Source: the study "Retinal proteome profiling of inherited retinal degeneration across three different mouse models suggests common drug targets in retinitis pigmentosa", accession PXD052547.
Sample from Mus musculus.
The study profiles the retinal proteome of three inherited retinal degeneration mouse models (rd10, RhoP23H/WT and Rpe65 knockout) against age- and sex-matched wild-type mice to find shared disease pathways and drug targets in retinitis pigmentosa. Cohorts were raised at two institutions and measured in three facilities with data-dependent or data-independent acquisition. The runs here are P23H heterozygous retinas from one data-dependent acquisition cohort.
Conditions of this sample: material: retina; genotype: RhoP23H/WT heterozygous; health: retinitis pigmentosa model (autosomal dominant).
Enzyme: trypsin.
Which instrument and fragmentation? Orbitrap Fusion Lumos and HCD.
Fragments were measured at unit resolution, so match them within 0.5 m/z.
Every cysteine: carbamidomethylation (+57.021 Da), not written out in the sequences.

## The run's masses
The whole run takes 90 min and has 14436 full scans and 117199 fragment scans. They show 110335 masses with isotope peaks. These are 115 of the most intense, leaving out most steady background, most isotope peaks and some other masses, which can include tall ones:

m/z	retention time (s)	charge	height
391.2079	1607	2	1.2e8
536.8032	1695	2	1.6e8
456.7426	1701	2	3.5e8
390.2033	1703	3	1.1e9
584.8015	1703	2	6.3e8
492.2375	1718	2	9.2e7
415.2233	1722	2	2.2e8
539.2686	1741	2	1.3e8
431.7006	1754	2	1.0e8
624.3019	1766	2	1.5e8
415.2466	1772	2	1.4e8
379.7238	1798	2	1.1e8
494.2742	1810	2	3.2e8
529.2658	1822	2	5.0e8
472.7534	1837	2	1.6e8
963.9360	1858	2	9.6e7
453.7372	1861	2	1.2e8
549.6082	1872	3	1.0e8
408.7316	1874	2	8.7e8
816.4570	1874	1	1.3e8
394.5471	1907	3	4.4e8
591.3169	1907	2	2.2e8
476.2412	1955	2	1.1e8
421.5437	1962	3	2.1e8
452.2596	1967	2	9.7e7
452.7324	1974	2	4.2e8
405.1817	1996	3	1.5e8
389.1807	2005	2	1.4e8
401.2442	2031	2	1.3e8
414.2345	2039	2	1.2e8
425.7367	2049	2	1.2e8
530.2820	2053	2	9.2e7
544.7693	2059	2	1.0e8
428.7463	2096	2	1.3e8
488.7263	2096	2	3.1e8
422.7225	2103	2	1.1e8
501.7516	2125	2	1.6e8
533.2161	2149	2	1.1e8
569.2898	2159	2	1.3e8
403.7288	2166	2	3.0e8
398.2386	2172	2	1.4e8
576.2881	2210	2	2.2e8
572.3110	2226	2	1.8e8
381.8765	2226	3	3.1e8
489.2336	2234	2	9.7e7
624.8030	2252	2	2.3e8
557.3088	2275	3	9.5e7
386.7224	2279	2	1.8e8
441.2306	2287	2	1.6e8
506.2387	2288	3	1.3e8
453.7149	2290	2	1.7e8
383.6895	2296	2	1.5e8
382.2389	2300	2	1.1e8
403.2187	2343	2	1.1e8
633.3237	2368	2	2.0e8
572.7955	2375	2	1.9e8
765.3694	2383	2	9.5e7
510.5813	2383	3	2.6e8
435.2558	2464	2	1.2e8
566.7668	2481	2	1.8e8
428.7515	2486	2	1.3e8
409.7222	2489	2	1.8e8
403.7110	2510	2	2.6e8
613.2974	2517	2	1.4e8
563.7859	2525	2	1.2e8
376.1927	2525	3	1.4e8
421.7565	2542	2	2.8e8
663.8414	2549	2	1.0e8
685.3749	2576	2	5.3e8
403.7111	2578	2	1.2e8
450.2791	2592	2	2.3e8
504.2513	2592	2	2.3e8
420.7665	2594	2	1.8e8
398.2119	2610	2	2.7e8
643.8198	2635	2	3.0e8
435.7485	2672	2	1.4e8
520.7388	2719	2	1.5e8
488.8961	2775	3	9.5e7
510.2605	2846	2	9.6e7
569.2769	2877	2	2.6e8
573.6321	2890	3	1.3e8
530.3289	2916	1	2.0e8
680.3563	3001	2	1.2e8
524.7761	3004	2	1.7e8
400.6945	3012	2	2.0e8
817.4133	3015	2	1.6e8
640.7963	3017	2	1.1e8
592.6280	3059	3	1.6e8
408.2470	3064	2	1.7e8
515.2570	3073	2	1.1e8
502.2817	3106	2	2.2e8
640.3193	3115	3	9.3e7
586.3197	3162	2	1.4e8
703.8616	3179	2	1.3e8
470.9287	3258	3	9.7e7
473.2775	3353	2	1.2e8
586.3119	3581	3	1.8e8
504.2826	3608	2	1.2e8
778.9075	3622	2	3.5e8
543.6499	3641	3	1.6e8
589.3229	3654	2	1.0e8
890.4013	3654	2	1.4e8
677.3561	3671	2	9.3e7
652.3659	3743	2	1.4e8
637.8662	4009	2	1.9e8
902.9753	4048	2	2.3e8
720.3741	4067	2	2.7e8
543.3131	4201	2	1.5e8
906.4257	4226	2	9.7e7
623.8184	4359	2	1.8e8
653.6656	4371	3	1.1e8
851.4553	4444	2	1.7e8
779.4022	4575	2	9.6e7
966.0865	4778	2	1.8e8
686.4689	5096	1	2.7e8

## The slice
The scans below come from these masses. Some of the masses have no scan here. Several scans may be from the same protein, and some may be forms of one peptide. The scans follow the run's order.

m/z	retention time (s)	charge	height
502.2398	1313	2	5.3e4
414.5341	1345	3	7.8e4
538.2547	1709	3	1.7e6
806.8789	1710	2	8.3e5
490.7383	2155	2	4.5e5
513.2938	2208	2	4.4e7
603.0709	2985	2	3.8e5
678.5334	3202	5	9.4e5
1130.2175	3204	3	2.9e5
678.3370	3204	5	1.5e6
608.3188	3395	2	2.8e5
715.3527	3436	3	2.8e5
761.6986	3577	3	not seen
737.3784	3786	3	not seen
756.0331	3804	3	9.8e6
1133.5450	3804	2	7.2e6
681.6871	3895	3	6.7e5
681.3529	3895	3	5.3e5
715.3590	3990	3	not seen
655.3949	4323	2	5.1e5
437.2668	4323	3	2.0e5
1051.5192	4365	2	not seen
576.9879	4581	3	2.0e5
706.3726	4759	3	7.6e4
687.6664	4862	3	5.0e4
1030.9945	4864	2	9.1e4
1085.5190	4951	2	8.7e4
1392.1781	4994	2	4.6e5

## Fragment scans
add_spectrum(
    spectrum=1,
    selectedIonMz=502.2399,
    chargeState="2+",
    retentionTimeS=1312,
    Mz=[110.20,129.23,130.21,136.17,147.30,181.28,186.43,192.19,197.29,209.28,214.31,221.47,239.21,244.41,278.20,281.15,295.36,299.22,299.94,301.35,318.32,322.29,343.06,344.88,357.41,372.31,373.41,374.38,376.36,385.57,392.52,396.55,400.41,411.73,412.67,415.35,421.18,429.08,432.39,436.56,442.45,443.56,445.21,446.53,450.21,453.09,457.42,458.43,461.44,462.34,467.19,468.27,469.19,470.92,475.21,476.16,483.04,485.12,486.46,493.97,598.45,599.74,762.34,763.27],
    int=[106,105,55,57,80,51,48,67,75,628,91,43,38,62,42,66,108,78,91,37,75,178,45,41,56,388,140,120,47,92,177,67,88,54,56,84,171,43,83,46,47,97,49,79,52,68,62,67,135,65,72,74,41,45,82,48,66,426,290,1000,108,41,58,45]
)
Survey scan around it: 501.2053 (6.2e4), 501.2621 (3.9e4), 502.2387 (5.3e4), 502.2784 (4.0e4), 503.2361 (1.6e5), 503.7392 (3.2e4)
Fragment matches:
m/z 461.44: y5
m/z 598.45: y6
m/z 299.94: y6++
m/z 392.52: y8++
m/z 421.18: y9++
m/z 278.20: b3
m/z 415.35: b9++
m/z 214.31: y2-H2O
m/z 357.41: y4-NH3
m/z 110.20: imm H
Match: YGGQHSAAGR
Confidence: 98%

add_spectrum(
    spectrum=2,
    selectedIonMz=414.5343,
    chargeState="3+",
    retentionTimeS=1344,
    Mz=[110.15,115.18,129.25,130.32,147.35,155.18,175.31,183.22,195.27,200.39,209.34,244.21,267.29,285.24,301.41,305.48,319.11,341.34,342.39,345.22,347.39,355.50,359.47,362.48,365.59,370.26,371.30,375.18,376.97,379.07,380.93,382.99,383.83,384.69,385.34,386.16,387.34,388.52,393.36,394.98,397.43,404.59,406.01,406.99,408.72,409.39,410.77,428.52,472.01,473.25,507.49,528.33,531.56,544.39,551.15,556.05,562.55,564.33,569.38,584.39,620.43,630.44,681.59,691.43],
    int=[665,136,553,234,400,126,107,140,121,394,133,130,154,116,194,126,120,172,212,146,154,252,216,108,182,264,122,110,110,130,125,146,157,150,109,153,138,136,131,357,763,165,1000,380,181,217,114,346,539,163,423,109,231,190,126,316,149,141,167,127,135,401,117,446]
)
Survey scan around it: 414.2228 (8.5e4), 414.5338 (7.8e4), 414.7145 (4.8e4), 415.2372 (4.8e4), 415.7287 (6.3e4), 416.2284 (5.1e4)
Fragment matches:
m/z 147.35: y1
m/z 244.21: y2
m/z 301.41: y3
m/z 544.39: y6
m/z 681.59: y7
m/z 428.52: y9++
m/z 472.01: y10++
m/z 507.49: y11++
m/z 115.18: b2
m/z 129.25: y1-H2O
m/z 110.15: imm H
Match: GGNASSSHGSVGPK
Confidence: 99%

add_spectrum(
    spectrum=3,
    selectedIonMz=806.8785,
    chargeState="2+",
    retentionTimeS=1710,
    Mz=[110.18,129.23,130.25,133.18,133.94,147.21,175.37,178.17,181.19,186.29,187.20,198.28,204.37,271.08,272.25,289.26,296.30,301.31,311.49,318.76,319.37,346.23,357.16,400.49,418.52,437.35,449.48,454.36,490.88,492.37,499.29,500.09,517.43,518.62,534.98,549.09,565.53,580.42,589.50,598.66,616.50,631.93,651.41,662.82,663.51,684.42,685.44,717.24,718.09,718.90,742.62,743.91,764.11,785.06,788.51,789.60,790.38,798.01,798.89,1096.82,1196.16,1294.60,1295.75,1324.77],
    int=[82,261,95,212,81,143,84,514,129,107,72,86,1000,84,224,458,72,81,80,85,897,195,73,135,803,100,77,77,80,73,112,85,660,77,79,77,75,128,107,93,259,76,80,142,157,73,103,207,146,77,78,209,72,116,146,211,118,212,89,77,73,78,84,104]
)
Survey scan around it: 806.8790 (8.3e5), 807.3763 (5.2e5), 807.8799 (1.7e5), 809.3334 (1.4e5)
Fragment matches:
m/z 147.21: y1
m/z 204.37: y2
m/z 319.37: y3
m/z 418.52: y4
m/z 616.50: y6
m/z 1324.77: y14
m/z 289.26: b2
m/z 346.23: b3
m/z 1294.60: b13
m/z 129.23: y1-H2O
m/z 186.29: y2-H2O
m/z 301.31: y3-H2O
m/z 400.49: y4-H2O
m/z 271.08: b2-H2O
m/z 272.25: b2-NH3
m/z 684.42: b7-H2O
m/z 685.44: b7-NH3
m/z 133.18: a1
m/z 517.43: y5 or b5
m/z 598.66: b12++ or y6-H2O
m/z 798.01: precursor-H2O++
m/z 110.18: imm H
Match: CQGGNNAGHTVVVDGK
Confidence: 99%

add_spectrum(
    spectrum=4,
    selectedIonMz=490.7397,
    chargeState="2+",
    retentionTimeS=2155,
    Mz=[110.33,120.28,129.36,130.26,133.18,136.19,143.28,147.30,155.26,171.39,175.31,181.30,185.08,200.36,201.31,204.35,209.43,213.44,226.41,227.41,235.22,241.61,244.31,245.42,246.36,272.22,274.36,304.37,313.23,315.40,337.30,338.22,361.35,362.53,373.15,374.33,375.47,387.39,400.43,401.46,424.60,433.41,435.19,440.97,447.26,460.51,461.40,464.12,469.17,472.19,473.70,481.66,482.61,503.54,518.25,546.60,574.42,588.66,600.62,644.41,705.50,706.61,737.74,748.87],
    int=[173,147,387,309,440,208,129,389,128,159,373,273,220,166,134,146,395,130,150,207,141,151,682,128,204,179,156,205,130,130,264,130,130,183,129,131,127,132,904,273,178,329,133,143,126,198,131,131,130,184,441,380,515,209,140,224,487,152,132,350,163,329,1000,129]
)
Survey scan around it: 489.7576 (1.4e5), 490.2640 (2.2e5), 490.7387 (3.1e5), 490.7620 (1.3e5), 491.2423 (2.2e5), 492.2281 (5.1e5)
Fragment matches:
m/z 147.30: y1
m/z 246.36: y2
m/z 737.74: y6
m/z 244.31: b2
m/z 373.15: b3
m/z 129.36: y1-H2O
m/z 481.66: precursor-H2O++
m/z 120.28: imm F
Match: ENETNFVK
Confidence: 65%
Competing matches: M(ox)SSILEER, probability 5%
More than one sequence is compatible with the scan.

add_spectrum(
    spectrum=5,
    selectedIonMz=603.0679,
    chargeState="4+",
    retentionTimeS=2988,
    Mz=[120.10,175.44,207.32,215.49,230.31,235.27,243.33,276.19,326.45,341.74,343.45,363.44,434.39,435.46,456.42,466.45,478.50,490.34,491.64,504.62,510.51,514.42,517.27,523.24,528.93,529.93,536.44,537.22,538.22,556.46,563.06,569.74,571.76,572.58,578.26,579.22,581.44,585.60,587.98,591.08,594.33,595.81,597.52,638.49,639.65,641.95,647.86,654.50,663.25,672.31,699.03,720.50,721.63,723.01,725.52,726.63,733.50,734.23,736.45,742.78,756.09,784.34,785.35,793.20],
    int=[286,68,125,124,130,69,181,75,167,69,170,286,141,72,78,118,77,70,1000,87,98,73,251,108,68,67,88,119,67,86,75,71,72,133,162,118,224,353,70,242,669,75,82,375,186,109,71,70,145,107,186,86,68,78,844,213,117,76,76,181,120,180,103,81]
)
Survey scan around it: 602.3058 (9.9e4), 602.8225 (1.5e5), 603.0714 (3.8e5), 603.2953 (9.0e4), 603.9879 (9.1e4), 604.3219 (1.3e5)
Fragment matches:
m/z 276.19: y2
m/z 434.39: y4
m/z 491.64: y5
m/z 638.49: y6
m/z 725.52: y7
m/z 243.33: b2
m/z 536.44: b9++
m/z 699.03: b12++
m/z 742.78: b13++
m/z 793.20: b14++
m/z 363.44: y3 or y7++
m/z 120.10: imm F
m/z 639.65: y6 M+1
m/z 726.63: y7 M+1
Match: LEPHKPQQIPIDSTVSFGASTR via the M+1 peak
Confidence: 40%
Competing matches: LEPHKPQQ(deam)IPIDSTVSFGASTR, probability 20%; LEPHKPQ(deam)QIPIDSTVSFGASTR, probability 20%

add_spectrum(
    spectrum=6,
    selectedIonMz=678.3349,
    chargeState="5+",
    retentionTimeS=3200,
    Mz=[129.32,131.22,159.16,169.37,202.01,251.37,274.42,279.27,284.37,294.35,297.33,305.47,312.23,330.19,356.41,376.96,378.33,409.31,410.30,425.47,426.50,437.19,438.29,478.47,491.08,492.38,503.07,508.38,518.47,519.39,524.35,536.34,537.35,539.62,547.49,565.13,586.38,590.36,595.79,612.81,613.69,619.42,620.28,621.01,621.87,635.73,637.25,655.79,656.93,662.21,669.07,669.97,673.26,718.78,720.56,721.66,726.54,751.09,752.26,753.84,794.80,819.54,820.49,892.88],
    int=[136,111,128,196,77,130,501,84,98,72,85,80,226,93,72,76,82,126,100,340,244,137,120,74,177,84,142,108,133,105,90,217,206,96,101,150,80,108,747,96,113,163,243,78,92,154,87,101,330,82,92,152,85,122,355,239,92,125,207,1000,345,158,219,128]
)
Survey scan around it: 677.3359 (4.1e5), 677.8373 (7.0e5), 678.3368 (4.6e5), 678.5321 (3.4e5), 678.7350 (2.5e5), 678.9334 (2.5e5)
Fragment matches:
m/z 547.49: y4
m/z 274.42: y4++
m/z 662.21: y5
m/z 751.09: y12++
m/z 312.23: b3
m/z 425.47: b4
m/z 752.26: b7
m/z 376.96: b7++
m/z 753.84: b14++
m/z 294.35: b3-H2O
Match: SSHLPTEVTEKPQAVPVSFEFSEAKDENER
Confidence: 90%

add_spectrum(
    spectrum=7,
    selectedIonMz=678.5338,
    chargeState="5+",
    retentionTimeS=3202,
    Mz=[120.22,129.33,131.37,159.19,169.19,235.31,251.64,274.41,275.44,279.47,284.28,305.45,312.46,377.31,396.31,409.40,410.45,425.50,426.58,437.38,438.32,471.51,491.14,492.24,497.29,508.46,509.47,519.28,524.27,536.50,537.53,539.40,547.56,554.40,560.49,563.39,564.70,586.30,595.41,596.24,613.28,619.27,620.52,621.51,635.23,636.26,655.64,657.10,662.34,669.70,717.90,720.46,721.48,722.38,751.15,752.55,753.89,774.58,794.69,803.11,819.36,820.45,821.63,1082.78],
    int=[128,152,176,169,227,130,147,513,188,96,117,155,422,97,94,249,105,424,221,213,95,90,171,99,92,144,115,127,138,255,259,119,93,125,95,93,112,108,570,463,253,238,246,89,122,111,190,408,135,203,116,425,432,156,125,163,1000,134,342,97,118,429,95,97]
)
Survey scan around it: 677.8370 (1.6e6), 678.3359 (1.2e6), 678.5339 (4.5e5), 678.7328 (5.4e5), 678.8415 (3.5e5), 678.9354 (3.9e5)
Fragment matches:
m/z 274.41: y4++
m/z 662.34: y5
m/z 539.40: y9++
m/z 312.46: b6++
m/z 752.55: b7
m/z 753.89: b14++
m/z 120.22: imm F
Match: SSHLPTEVTEKPQ(deam)AVPVSFEFSEAKDENER
Confidence: 20%
Competing matches: SSHLPTEVTEKPQAVPVSFEFSEAKDENER via the M+1 peak, probability 15%

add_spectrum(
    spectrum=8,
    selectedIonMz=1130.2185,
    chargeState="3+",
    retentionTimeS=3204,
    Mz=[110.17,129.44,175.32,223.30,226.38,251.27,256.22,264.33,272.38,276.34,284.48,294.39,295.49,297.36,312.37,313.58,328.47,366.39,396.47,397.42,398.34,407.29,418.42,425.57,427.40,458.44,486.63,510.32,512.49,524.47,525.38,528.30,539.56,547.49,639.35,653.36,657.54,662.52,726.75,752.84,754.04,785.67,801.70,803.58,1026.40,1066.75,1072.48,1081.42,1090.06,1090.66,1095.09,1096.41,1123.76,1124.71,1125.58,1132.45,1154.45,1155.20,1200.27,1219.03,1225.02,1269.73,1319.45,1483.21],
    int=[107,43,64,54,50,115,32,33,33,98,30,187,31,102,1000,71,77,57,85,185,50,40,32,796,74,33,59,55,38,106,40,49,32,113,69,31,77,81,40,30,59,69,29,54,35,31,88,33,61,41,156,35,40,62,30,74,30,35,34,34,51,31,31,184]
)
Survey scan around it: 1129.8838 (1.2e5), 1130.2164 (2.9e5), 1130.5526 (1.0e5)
Compared with scan 6, the neutral mass is about 1.00 Da heavier. Shared peaks include scan 6's b3, b4, b14++, y4 and y5.
Fragment matches:
m/z 418.42: y3
m/z 547.49: y4
m/z 662.52: y5
m/z 539.56: y9++
m/z 1090.66: y19++
m/z 1269.73: y22++
m/z 1319.45: y23++
m/z 1483.21: y26++
m/z 312.37: b3
m/z 425.57: b4
m/z 754.04: b14++
m/z 803.58: b15++
m/z 1200.27: b22++
m/z 294.39: b3-H2O
m/z 397.42: a4
m/z 1072.48: y28+++ or b29+++
m/z 110.17: imm H
Match: SSHLPTEVTEKPQ(deam)AVPVSFEFSEAKDENER
Confidence: 90%

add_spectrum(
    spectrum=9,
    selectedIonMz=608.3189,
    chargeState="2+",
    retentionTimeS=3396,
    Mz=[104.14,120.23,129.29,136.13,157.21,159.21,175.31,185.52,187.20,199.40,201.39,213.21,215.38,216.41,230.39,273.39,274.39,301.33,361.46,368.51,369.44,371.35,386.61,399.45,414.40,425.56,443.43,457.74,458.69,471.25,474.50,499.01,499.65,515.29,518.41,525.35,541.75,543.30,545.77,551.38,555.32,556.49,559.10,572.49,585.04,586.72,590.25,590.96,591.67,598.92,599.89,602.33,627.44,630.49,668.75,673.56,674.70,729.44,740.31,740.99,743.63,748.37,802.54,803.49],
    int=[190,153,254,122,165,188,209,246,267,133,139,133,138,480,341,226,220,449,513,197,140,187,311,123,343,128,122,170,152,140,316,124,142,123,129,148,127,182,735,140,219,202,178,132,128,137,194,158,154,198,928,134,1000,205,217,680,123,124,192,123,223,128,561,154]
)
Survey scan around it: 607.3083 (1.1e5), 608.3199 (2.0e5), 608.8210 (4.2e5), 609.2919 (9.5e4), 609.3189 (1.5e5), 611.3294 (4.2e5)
Fragment matches:
m/z 175.31: y1
m/z 274.39: y2
m/z 361.46: y3
m/z 474.50: y4
m/z 673.56: y6
m/z 802.54: y7
m/z 230.39: b3
m/z 301.33: b4
m/z 414.40: b5
m/z 273.39: a4
m/z 674.70: y6 M+1
m/z 803.49: y7 M+1
Match: GGDALEQALSVR
Confidence: 99%

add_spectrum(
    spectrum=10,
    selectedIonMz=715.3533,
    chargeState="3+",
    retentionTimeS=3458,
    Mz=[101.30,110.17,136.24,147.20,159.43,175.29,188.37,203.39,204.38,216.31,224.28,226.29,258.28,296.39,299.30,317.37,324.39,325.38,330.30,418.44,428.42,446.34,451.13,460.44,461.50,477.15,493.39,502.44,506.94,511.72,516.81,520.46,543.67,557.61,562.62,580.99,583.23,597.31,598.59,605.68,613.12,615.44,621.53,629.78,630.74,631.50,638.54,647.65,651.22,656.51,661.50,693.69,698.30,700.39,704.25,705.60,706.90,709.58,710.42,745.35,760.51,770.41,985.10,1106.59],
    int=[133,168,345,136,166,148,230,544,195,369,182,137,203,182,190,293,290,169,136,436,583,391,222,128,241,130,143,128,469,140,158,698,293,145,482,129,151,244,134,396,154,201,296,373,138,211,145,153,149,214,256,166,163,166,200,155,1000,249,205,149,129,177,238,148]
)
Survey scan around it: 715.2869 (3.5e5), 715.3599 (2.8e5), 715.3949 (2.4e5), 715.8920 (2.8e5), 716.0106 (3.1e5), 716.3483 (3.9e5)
Fragment matches:
m/z 147.20: y1
m/z 477.15: y4
m/z 629.78: y16+++
m/z 258.28: b2
m/z 770.41: b13++
m/z 506.94: y9-H2O++
m/z 661.50: b11-H2O++
Match: QEQPDKFQIQPLSQSENK
Confidence: 35%

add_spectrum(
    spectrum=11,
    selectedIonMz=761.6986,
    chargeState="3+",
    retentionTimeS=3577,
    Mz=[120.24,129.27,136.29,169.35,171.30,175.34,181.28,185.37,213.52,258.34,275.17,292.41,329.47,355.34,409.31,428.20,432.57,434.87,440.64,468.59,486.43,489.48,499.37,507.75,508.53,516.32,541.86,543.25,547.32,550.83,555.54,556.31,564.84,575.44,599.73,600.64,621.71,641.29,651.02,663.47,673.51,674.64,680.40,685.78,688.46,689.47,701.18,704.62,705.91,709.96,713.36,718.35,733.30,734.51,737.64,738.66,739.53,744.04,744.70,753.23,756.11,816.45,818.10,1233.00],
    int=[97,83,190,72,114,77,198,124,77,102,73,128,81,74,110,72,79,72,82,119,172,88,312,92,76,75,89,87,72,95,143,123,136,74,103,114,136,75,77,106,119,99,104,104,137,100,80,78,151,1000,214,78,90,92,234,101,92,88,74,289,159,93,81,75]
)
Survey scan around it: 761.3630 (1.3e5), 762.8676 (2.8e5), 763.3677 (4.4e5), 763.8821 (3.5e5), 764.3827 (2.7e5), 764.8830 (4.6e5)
Fragment matches:
m/z 175.34: y1
m/z 432.57: y3
m/z 680.40: y5
m/z 737.64: y6
m/z 434.87: y7++
m/z 685.78: y12++
m/z 468.59: b5
m/z 688.46: b7
m/z 816.45: b8
m/z 663.47: y5-NH3
m/z 555.54: b11-H2O++
m/z 136.29: imm Y
m/z 738.66: y6 M+1
Match: IPSAVGYQPTLATDMGTM(ox)QER via the M+1 peak
Confidence: 25%

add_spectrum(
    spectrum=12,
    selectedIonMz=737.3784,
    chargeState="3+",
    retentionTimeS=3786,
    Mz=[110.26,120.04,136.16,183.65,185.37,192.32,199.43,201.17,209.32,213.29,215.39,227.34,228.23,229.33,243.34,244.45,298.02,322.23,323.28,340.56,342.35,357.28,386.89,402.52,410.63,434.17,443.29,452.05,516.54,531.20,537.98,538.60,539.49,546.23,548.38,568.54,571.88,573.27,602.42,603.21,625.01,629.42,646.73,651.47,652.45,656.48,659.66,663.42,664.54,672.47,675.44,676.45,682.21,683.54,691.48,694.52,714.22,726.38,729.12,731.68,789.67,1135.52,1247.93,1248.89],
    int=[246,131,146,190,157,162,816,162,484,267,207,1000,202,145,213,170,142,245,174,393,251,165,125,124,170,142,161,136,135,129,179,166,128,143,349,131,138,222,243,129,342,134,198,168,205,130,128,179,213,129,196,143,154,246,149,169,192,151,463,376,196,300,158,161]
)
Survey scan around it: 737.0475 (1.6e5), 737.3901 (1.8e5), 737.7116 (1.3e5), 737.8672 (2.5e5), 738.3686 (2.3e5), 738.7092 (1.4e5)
Fragment matches: no ion series assigned
Match: unknown

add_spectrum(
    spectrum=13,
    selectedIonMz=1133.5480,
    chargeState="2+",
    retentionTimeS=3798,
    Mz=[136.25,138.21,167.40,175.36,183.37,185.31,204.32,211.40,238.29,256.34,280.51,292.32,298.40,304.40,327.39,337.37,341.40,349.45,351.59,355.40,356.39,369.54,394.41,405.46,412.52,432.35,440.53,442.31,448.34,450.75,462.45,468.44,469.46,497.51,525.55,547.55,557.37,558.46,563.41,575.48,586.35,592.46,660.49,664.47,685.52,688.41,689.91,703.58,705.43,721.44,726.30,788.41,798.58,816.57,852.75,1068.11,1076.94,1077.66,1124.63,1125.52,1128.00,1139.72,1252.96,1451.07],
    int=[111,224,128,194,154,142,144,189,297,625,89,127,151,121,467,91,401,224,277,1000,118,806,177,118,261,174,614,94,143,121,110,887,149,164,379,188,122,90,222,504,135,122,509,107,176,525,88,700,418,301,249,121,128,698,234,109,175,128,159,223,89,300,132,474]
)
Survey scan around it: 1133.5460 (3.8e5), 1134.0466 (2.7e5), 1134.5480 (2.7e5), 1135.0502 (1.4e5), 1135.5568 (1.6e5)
Fragment matches:
m/z 175.36: y1
m/z 304.40: y2
m/z 432.35: y3
m/z 563.41: y4
m/z 664.47: y5
m/z 721.44: y6
m/z 852.75: y7
m/z 1139.72: y10
m/z 1252.96: y11
m/z 1451.07: y13
m/z 726.30: y13++
m/z 211.40: b2
m/z 298.40: b3
m/z 369.54: b4
m/z 468.44: b5
m/z 525.55: b6
m/z 688.41: b7
m/z 816.57: b8
m/z 1128.00: b11
m/z 703.58: y6-H2O
m/z 280.51: b3-H2O
m/z 351.59: b4-H2O
m/z 798.58: b8-H2O
m/z 183.37: a2
m/z 341.40: a4
m/z 440.53: a5
m/z 497.51: a6
m/z 660.49: a7
m/z 1124.63: precursor-H2O++
m/z 136.25: imm Y
m/z 469.46: b5 M+1
Match: IPSAVGYQPTLATDMGTMQER
Confidence: 99%

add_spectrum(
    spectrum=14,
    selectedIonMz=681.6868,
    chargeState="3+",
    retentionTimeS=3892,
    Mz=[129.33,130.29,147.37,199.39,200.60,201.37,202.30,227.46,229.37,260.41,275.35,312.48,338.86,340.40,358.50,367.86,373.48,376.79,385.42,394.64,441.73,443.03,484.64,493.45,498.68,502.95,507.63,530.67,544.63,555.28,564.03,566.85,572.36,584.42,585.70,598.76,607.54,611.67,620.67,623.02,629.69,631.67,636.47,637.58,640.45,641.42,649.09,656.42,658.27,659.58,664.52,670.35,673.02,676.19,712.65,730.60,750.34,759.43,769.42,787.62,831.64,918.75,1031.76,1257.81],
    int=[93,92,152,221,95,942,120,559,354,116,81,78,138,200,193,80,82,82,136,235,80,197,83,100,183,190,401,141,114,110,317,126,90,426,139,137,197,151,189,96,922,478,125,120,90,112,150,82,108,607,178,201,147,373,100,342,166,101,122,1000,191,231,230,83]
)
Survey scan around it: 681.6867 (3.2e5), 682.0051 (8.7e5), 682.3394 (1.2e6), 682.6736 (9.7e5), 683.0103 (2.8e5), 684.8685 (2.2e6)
Fragment matches:
m/z 147.37: y1
m/z 275.35: y2
m/z 584.42: y5
m/z 712.65: y6
m/z 636.47: y11++
m/z 750.34: y13++
m/z 229.37: b2
m/z 358.50: b3
m/z 658.27: b6
m/z 507.63: b9++
m/z 129.33: y1-H2O
m/z 340.40: b3-H2O
m/z 640.45: b6-H2O
m/z 641.42: b6-NH3
m/z 498.68: b9-H2O++
m/z 201.37: a2
Match: DLEGENIEIVFAKPPDQK via the M+1 peak
Confidence: 85%

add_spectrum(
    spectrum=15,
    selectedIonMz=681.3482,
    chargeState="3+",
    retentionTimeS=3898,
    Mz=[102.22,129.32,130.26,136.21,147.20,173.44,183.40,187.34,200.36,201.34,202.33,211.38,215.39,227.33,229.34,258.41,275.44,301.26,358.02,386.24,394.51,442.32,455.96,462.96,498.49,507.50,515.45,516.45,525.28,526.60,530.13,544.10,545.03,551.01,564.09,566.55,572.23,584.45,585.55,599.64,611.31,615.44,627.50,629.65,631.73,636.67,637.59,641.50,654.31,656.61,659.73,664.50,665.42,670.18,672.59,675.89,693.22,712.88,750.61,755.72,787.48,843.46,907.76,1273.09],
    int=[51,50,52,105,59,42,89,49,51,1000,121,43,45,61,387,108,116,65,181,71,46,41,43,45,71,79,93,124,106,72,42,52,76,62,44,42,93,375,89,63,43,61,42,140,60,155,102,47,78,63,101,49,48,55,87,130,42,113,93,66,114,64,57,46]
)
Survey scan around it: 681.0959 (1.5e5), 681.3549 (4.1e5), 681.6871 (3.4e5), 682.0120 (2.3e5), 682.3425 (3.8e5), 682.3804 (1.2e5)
Fragment matches:
m/z 147.20: y1
m/z 275.44: y2
m/z 584.45: y5
m/z 712.88: y6
m/z 515.45: y9++
m/z 572.23: y10++
m/z 636.67: y11++
m/z 693.22: y12++
m/z 907.76: y16++
m/z 229.34: b2
m/z 129.32: y1-H2O
m/z 130.26: y1-NH3
m/z 258.41: y2-NH3
m/z 566.55: y5-H2O
m/z 211.38: b2-H2O
m/z 641.50: b6-NH3
m/z 498.49: b9-H2O++
m/z 201.34: a2
m/z 516.45: a5
m/z 585.55: y5 M+1
Match: DLEGENIEIVFAKPPDQK
Confidence: 90%

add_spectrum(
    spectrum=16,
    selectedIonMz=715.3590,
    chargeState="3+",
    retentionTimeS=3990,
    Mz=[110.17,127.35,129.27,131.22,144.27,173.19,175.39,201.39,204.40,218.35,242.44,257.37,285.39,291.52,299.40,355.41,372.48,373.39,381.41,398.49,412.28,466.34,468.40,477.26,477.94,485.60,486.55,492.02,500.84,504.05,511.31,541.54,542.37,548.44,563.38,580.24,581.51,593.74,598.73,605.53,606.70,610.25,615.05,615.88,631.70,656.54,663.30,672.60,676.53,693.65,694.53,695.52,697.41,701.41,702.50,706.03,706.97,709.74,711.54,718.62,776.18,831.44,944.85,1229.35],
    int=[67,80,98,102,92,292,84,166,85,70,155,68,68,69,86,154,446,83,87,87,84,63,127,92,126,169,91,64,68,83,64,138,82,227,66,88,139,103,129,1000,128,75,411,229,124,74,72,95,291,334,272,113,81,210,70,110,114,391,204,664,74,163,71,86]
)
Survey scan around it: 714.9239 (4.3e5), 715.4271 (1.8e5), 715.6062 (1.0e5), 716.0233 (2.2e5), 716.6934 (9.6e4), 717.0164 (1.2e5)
Fragment matches:
m/z 131.22: y2++
m/z 477.26: y4
m/z 663.30: y6
m/z 285.39: b3
m/z 656.54: b7
m/z 485.60: b10++
m/z 257.37: a3
Match: VGKVGTNAQNAGPSAESVSENK
Confidence: 60%

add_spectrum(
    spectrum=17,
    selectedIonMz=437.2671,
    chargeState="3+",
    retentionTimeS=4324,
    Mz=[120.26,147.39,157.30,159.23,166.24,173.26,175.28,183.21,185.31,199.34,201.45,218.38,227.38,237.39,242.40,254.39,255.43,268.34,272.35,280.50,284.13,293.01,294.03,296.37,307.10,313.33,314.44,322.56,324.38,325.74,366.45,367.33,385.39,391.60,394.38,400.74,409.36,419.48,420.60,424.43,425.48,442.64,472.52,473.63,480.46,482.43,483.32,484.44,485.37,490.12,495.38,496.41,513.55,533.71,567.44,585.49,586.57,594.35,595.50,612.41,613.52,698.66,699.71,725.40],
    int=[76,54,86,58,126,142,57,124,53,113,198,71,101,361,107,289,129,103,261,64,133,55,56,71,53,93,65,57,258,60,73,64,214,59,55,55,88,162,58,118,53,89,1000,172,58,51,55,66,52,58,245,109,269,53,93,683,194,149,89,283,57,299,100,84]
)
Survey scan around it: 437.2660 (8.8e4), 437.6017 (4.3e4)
Fragment matches:
m/z 175.28: y1
m/z 272.35: y2
m/z 385.39: y3
m/z 472.52: y4
m/z 585.49: y5
m/z 698.66: y6
m/z 513.55: b5
m/z 612.41: b6
m/z 725.40: b7
m/z 157.30: y1-H2O
m/z 254.39: y2-H2O
m/z 567.44: y5-H2O
m/z 183.21: b2-H2O
m/z 296.37: b3-H2O
m/z 424.43: b4-H2O
m/z 495.38: b5-H2O
m/z 173.26: a2
m/z 473.63: y4 M+1
m/z 586.57: y5 M+1
m/z 613.52: b6 M+1
m/z 699.71: y6 M+1
Match: EALQAVILSLPR
Confidence: 99%

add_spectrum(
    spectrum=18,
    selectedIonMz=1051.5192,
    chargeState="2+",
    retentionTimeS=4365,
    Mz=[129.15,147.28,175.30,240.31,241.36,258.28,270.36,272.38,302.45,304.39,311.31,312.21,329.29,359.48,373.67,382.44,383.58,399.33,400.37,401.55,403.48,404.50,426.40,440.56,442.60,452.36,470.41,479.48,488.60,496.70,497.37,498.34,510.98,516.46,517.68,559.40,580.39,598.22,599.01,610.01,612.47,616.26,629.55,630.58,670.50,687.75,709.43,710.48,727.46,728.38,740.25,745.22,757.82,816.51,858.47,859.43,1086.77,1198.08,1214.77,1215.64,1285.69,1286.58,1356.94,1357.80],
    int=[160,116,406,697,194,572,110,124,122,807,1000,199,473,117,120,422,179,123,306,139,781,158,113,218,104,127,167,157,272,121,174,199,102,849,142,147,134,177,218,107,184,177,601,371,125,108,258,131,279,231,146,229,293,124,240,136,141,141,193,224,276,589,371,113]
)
Fragment matches:
m/z 175.30: y1
m/z 304.39: y2
m/z 403.48: y3
m/z 516.46: y4
m/z 629.55: y5
m/z 1086.77: y9
m/z 1214.77: y10
m/z 1356.94: y12
m/z 258.28: b2
m/z 329.29: b3
m/z 400.37: b4
m/z 816.51: b8
m/z 612.47: y5-NH3
m/z 240.31: b2-H2O
m/z 311.31: b3-H2O
m/z 497.37: b5-H2O
m/z 498.34: b5-NH3
m/z 727.46: b7-H2O
m/z 404.50: y3 M+1
m/z 1357.80: y12 M+1
Match: EQAADTEAAQEVTQLLVER via the M+1 peak
Confidence: 60%
Competing matches: EQAADTEAAQ(deam)EVTQLLVER, probability 25%
Either deamidation, or the instrument picked a heavier isotope.

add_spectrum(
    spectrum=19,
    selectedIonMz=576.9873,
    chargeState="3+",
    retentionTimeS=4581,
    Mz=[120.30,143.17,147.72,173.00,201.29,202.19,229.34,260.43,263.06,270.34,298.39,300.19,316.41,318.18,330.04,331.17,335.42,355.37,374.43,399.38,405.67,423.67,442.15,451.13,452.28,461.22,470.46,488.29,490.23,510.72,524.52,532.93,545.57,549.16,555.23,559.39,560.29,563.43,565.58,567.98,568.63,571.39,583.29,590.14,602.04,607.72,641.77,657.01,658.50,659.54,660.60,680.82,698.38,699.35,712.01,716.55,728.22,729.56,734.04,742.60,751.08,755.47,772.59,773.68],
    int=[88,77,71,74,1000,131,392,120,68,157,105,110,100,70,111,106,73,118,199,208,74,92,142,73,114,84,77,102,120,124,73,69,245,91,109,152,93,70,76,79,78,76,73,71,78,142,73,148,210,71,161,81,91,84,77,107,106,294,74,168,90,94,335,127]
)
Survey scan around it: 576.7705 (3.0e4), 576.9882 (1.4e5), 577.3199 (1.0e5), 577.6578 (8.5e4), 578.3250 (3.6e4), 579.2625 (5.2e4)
Fragment matches: no ion series assigned
Match: no confident match

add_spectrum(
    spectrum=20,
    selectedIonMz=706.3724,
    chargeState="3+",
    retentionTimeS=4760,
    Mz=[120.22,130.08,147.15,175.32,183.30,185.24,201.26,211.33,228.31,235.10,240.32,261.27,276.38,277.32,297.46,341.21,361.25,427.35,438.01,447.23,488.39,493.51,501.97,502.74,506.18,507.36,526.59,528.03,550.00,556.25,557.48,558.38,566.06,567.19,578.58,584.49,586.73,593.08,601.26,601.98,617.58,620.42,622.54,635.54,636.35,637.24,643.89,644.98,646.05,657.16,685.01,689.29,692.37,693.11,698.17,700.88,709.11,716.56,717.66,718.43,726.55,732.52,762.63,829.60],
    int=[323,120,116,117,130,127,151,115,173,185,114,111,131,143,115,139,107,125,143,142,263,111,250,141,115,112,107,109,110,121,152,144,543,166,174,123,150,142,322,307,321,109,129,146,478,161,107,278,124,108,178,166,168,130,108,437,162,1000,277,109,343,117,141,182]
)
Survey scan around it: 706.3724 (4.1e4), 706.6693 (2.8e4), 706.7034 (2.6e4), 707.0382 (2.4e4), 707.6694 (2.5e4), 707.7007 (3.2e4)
Fragment matches:
m/z 175.32: y1
m/z 488.39: y4
m/z 617.58: y5
m/z 716.56: y6
m/z 829.60: y7
m/z 235.10: b2
m/z 726.55: b6
m/z 501.97: b8++
m/z 566.06: b9++
m/z 601.26: b10++
m/z 644.98: b11++
m/z 120.22: imm F
m/z 717.66: y6 M+1
Match: PHQYSIFEQASIVESLLR
Confidence: 98%

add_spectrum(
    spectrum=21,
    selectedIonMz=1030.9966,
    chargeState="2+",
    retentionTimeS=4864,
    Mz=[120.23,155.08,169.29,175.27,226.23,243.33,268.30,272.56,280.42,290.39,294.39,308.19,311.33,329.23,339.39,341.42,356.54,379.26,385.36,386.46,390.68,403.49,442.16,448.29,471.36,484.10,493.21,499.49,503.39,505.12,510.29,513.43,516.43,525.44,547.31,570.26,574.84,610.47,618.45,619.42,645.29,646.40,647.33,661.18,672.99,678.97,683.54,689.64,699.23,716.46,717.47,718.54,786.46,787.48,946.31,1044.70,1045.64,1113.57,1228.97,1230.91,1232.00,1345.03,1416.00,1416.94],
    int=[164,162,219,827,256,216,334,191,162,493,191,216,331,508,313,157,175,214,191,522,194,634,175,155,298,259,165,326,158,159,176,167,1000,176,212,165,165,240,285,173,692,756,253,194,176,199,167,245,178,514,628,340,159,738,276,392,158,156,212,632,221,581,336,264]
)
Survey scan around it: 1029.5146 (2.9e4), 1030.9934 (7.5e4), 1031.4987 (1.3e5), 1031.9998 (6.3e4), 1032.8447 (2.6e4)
Fragment matches:
m/z 175.27: y1
m/z 290.39: y2
m/z 403.49: y3
m/z 516.43: y4
m/z 645.29: y5
m/z 716.46: y6
m/z 787.48: y7
m/z 1044.70: y9
m/z 1230.91: y10
m/z 1345.03: y11
m/z 672.99: y11++
m/z 1416.00: y12
m/z 946.31: y16++
m/z 268.30: b3
m/z 339.39: b4
m/z 499.49: b5
m/z 646.40: b6
m/z 717.47: b7
m/z 385.36: y3-H2O
m/z 311.33: a4
m/z 471.36: a5
m/z 618.45: a6
m/z 689.64: a7
m/z 120.23: imm F
m/z 647.33: b6 M+1
m/z 718.54: b7 M+1
m/z 1045.64: y9 M+1
m/z 1232.00: y10 M+1
Match: LGPACFANWQEAAELLDR
Confidence: 99%

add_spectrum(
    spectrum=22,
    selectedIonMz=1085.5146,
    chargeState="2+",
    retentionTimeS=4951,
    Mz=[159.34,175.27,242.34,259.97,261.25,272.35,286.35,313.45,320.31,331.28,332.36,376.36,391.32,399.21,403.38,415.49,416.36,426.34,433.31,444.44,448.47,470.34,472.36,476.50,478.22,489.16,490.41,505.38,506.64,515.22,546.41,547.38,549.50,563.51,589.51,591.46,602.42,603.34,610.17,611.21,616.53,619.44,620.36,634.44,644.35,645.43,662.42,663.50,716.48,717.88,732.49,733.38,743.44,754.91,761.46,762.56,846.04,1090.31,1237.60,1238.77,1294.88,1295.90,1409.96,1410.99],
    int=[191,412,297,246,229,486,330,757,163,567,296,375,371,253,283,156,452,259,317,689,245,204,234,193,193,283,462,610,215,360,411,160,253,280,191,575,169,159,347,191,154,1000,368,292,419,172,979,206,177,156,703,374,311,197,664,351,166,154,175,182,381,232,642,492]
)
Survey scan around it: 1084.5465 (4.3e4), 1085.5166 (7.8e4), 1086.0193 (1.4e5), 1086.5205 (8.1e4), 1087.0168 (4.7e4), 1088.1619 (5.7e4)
Fragment matches:
m/z 175.27: y1
m/z 391.32: y3
m/z 448.47: y4
m/z 505.38: y5
m/z 546.41: y10++
m/z 1238.77: y11
m/z 1409.96: y13
m/z 754.91: y14++
m/z 331.28: b4
m/z 444.44: b5
m/z 591.46: b6
m/z 662.42: b7
m/z 761.46: b8
m/z 602.42: y6-H2O
m/z 716.48: y7-NH3
m/z 242.34: b3-H2O
m/z 426.34: b5-H2O
m/z 644.35: b7-H2O
m/z 743.44: b8-H2O
m/z 416.36: a5
m/z 563.51: a6
m/z 634.44: a7
m/z 645.43: b7-H2O M+1
m/z 663.50: b7 M+1
m/z 762.56: b8 M+1
m/z 1410.99: y13 M+1
Match: GDSALFAVNGFNMLIN(deam)GGSER
Confidence: 60%
Competing matches: GDSALFAVN(deam)GFNMLINGGSER, probability 25%
These differ only in where the modification sits.

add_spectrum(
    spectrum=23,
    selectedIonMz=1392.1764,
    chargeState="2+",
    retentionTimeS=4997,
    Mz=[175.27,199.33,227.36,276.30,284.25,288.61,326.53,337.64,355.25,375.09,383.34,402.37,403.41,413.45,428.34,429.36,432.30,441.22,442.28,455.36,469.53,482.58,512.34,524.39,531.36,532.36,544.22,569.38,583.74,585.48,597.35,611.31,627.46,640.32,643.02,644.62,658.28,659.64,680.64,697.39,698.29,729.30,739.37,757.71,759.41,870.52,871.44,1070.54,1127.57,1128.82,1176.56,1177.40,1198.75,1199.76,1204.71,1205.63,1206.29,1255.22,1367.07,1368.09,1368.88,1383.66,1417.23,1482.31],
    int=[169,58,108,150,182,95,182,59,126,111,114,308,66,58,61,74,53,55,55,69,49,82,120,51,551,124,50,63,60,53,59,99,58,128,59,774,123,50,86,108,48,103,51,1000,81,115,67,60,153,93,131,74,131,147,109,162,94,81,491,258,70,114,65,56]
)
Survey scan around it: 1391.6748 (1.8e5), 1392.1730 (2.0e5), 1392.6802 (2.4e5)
Fragment matches:
m/z 175.27: y1
m/z 288.61: y2
m/z 402.37: y3
m/z 531.36: y4
m/z 644.62: y5
m/z 757.71: y6
m/z 870.52: y7
m/z 1127.57: y10
m/z 1198.75: y11
m/z 1367.07: y13
m/z 276.30: b2
m/z 375.09: b3
m/z 432.30: b4
m/z 658.28: b6
m/z 627.46: y5-NH3
m/z 640.32: b6-H2O
m/z 739.37: b7-H2O
m/z 729.30: a7
m/z 403.41: y3 M+1
m/z 532.36: y4 M+1
m/z 871.44: y7 M+1
m/z 1368.09: y13 M+1
Match: DCVGPEVENACAN(deam)PAAGTVILLENLR
Confidence: 50%
Competing matches: DCVGPEVENACANPAAGTVILLENLR via the M+1 peak, probability 25%; DCVGPEVEN(deam)ACANPAAGTVILLENLR, probability 25%

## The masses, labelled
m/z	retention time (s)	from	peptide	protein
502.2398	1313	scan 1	YGGQHSAAGR	Fryl
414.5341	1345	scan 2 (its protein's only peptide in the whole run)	GGNASSSHGSVGPK	Dlg1 (rests on one peptide)
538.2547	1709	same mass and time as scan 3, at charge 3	CQGGNNAGHTVVVDGK	Adss1
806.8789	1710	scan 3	CQGGNNAGHTVVVDGK	Adss1
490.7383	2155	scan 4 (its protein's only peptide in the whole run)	ENETNFVK (uncertain)	Spdya, if the peptide is right (rests on one peptide)
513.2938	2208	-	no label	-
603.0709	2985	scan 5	LEPHKPQQIPIDSTVSFGASTR via the M+1 peak (modification uncertain)	Ppp1r8
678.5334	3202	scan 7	SSHLPTEVTEKPQ(deam)AVPVSFEFSEAKDENER (only a guess)	Map1b, if the peptide is right
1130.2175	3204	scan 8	SSHLPTEVTEKPQ(deam)AVPVSFEFSEAKDENER	Map1b
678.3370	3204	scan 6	SSHLPTEVTEKPQAVPVSFEFSEAKDENER	Map1b
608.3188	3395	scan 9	GGDALEQALSVR	Ctdp1
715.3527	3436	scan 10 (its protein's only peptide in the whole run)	QEQPDKFQIQPLSQSENK (only a guess)	Phf21a, if the peptide is right (rests on one peptide)
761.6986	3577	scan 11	IPSAVGYQPTLATDMGTM(ox)QER via the M+1 peak (only a guess)	Atp5f1b, if the peptide is right
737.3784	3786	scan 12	no label	-
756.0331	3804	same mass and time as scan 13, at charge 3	IPSAVGYQPTLATDMGTMQER	Atp5f1b
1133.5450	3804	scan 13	IPSAVGYQPTLATDMGTMQER	Atp5f1b
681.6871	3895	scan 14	DLEGENIEIVFAKPPDQK via the M+1 peak	Syncrip
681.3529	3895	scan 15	DLEGENIEIVFAKPPDQK	Syncrip
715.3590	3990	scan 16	VGKVGTNAQNAGPSAESVSENK (uncertain)	-
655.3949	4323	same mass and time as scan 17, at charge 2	EALQAVILSLPR	Iqsec3
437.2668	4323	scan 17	EALQAVILSLPR	Iqsec3
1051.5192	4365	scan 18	EQAADTEAAQEVTQLLVER via the M+1 peak (uncertain)	Ap3d1
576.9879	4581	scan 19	no label	-
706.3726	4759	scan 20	PHQYSIFEQASIVESLLR	Mest
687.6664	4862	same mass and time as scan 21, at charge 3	LGPACFANWQEAAELLDR	Nxnl1
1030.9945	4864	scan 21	LGPACFANWQEAAELLDR	Nxnl1
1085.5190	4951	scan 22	GDSALFAVNGFNMLIN(deam)GGSER (site uncertain)	Map1b
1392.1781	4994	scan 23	DCVGPEVENACAN(deam)PAAGTVILLENLR (modification uncertain)	Pgk1

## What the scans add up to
- Scans 6, 8 and 22: 2 peptides of Microtubule-associated protein 1B (Map1b, P14873). These scans cover residues 270-290 and 1340-1369 of its 2464 residues. Scan 7 may belong here too.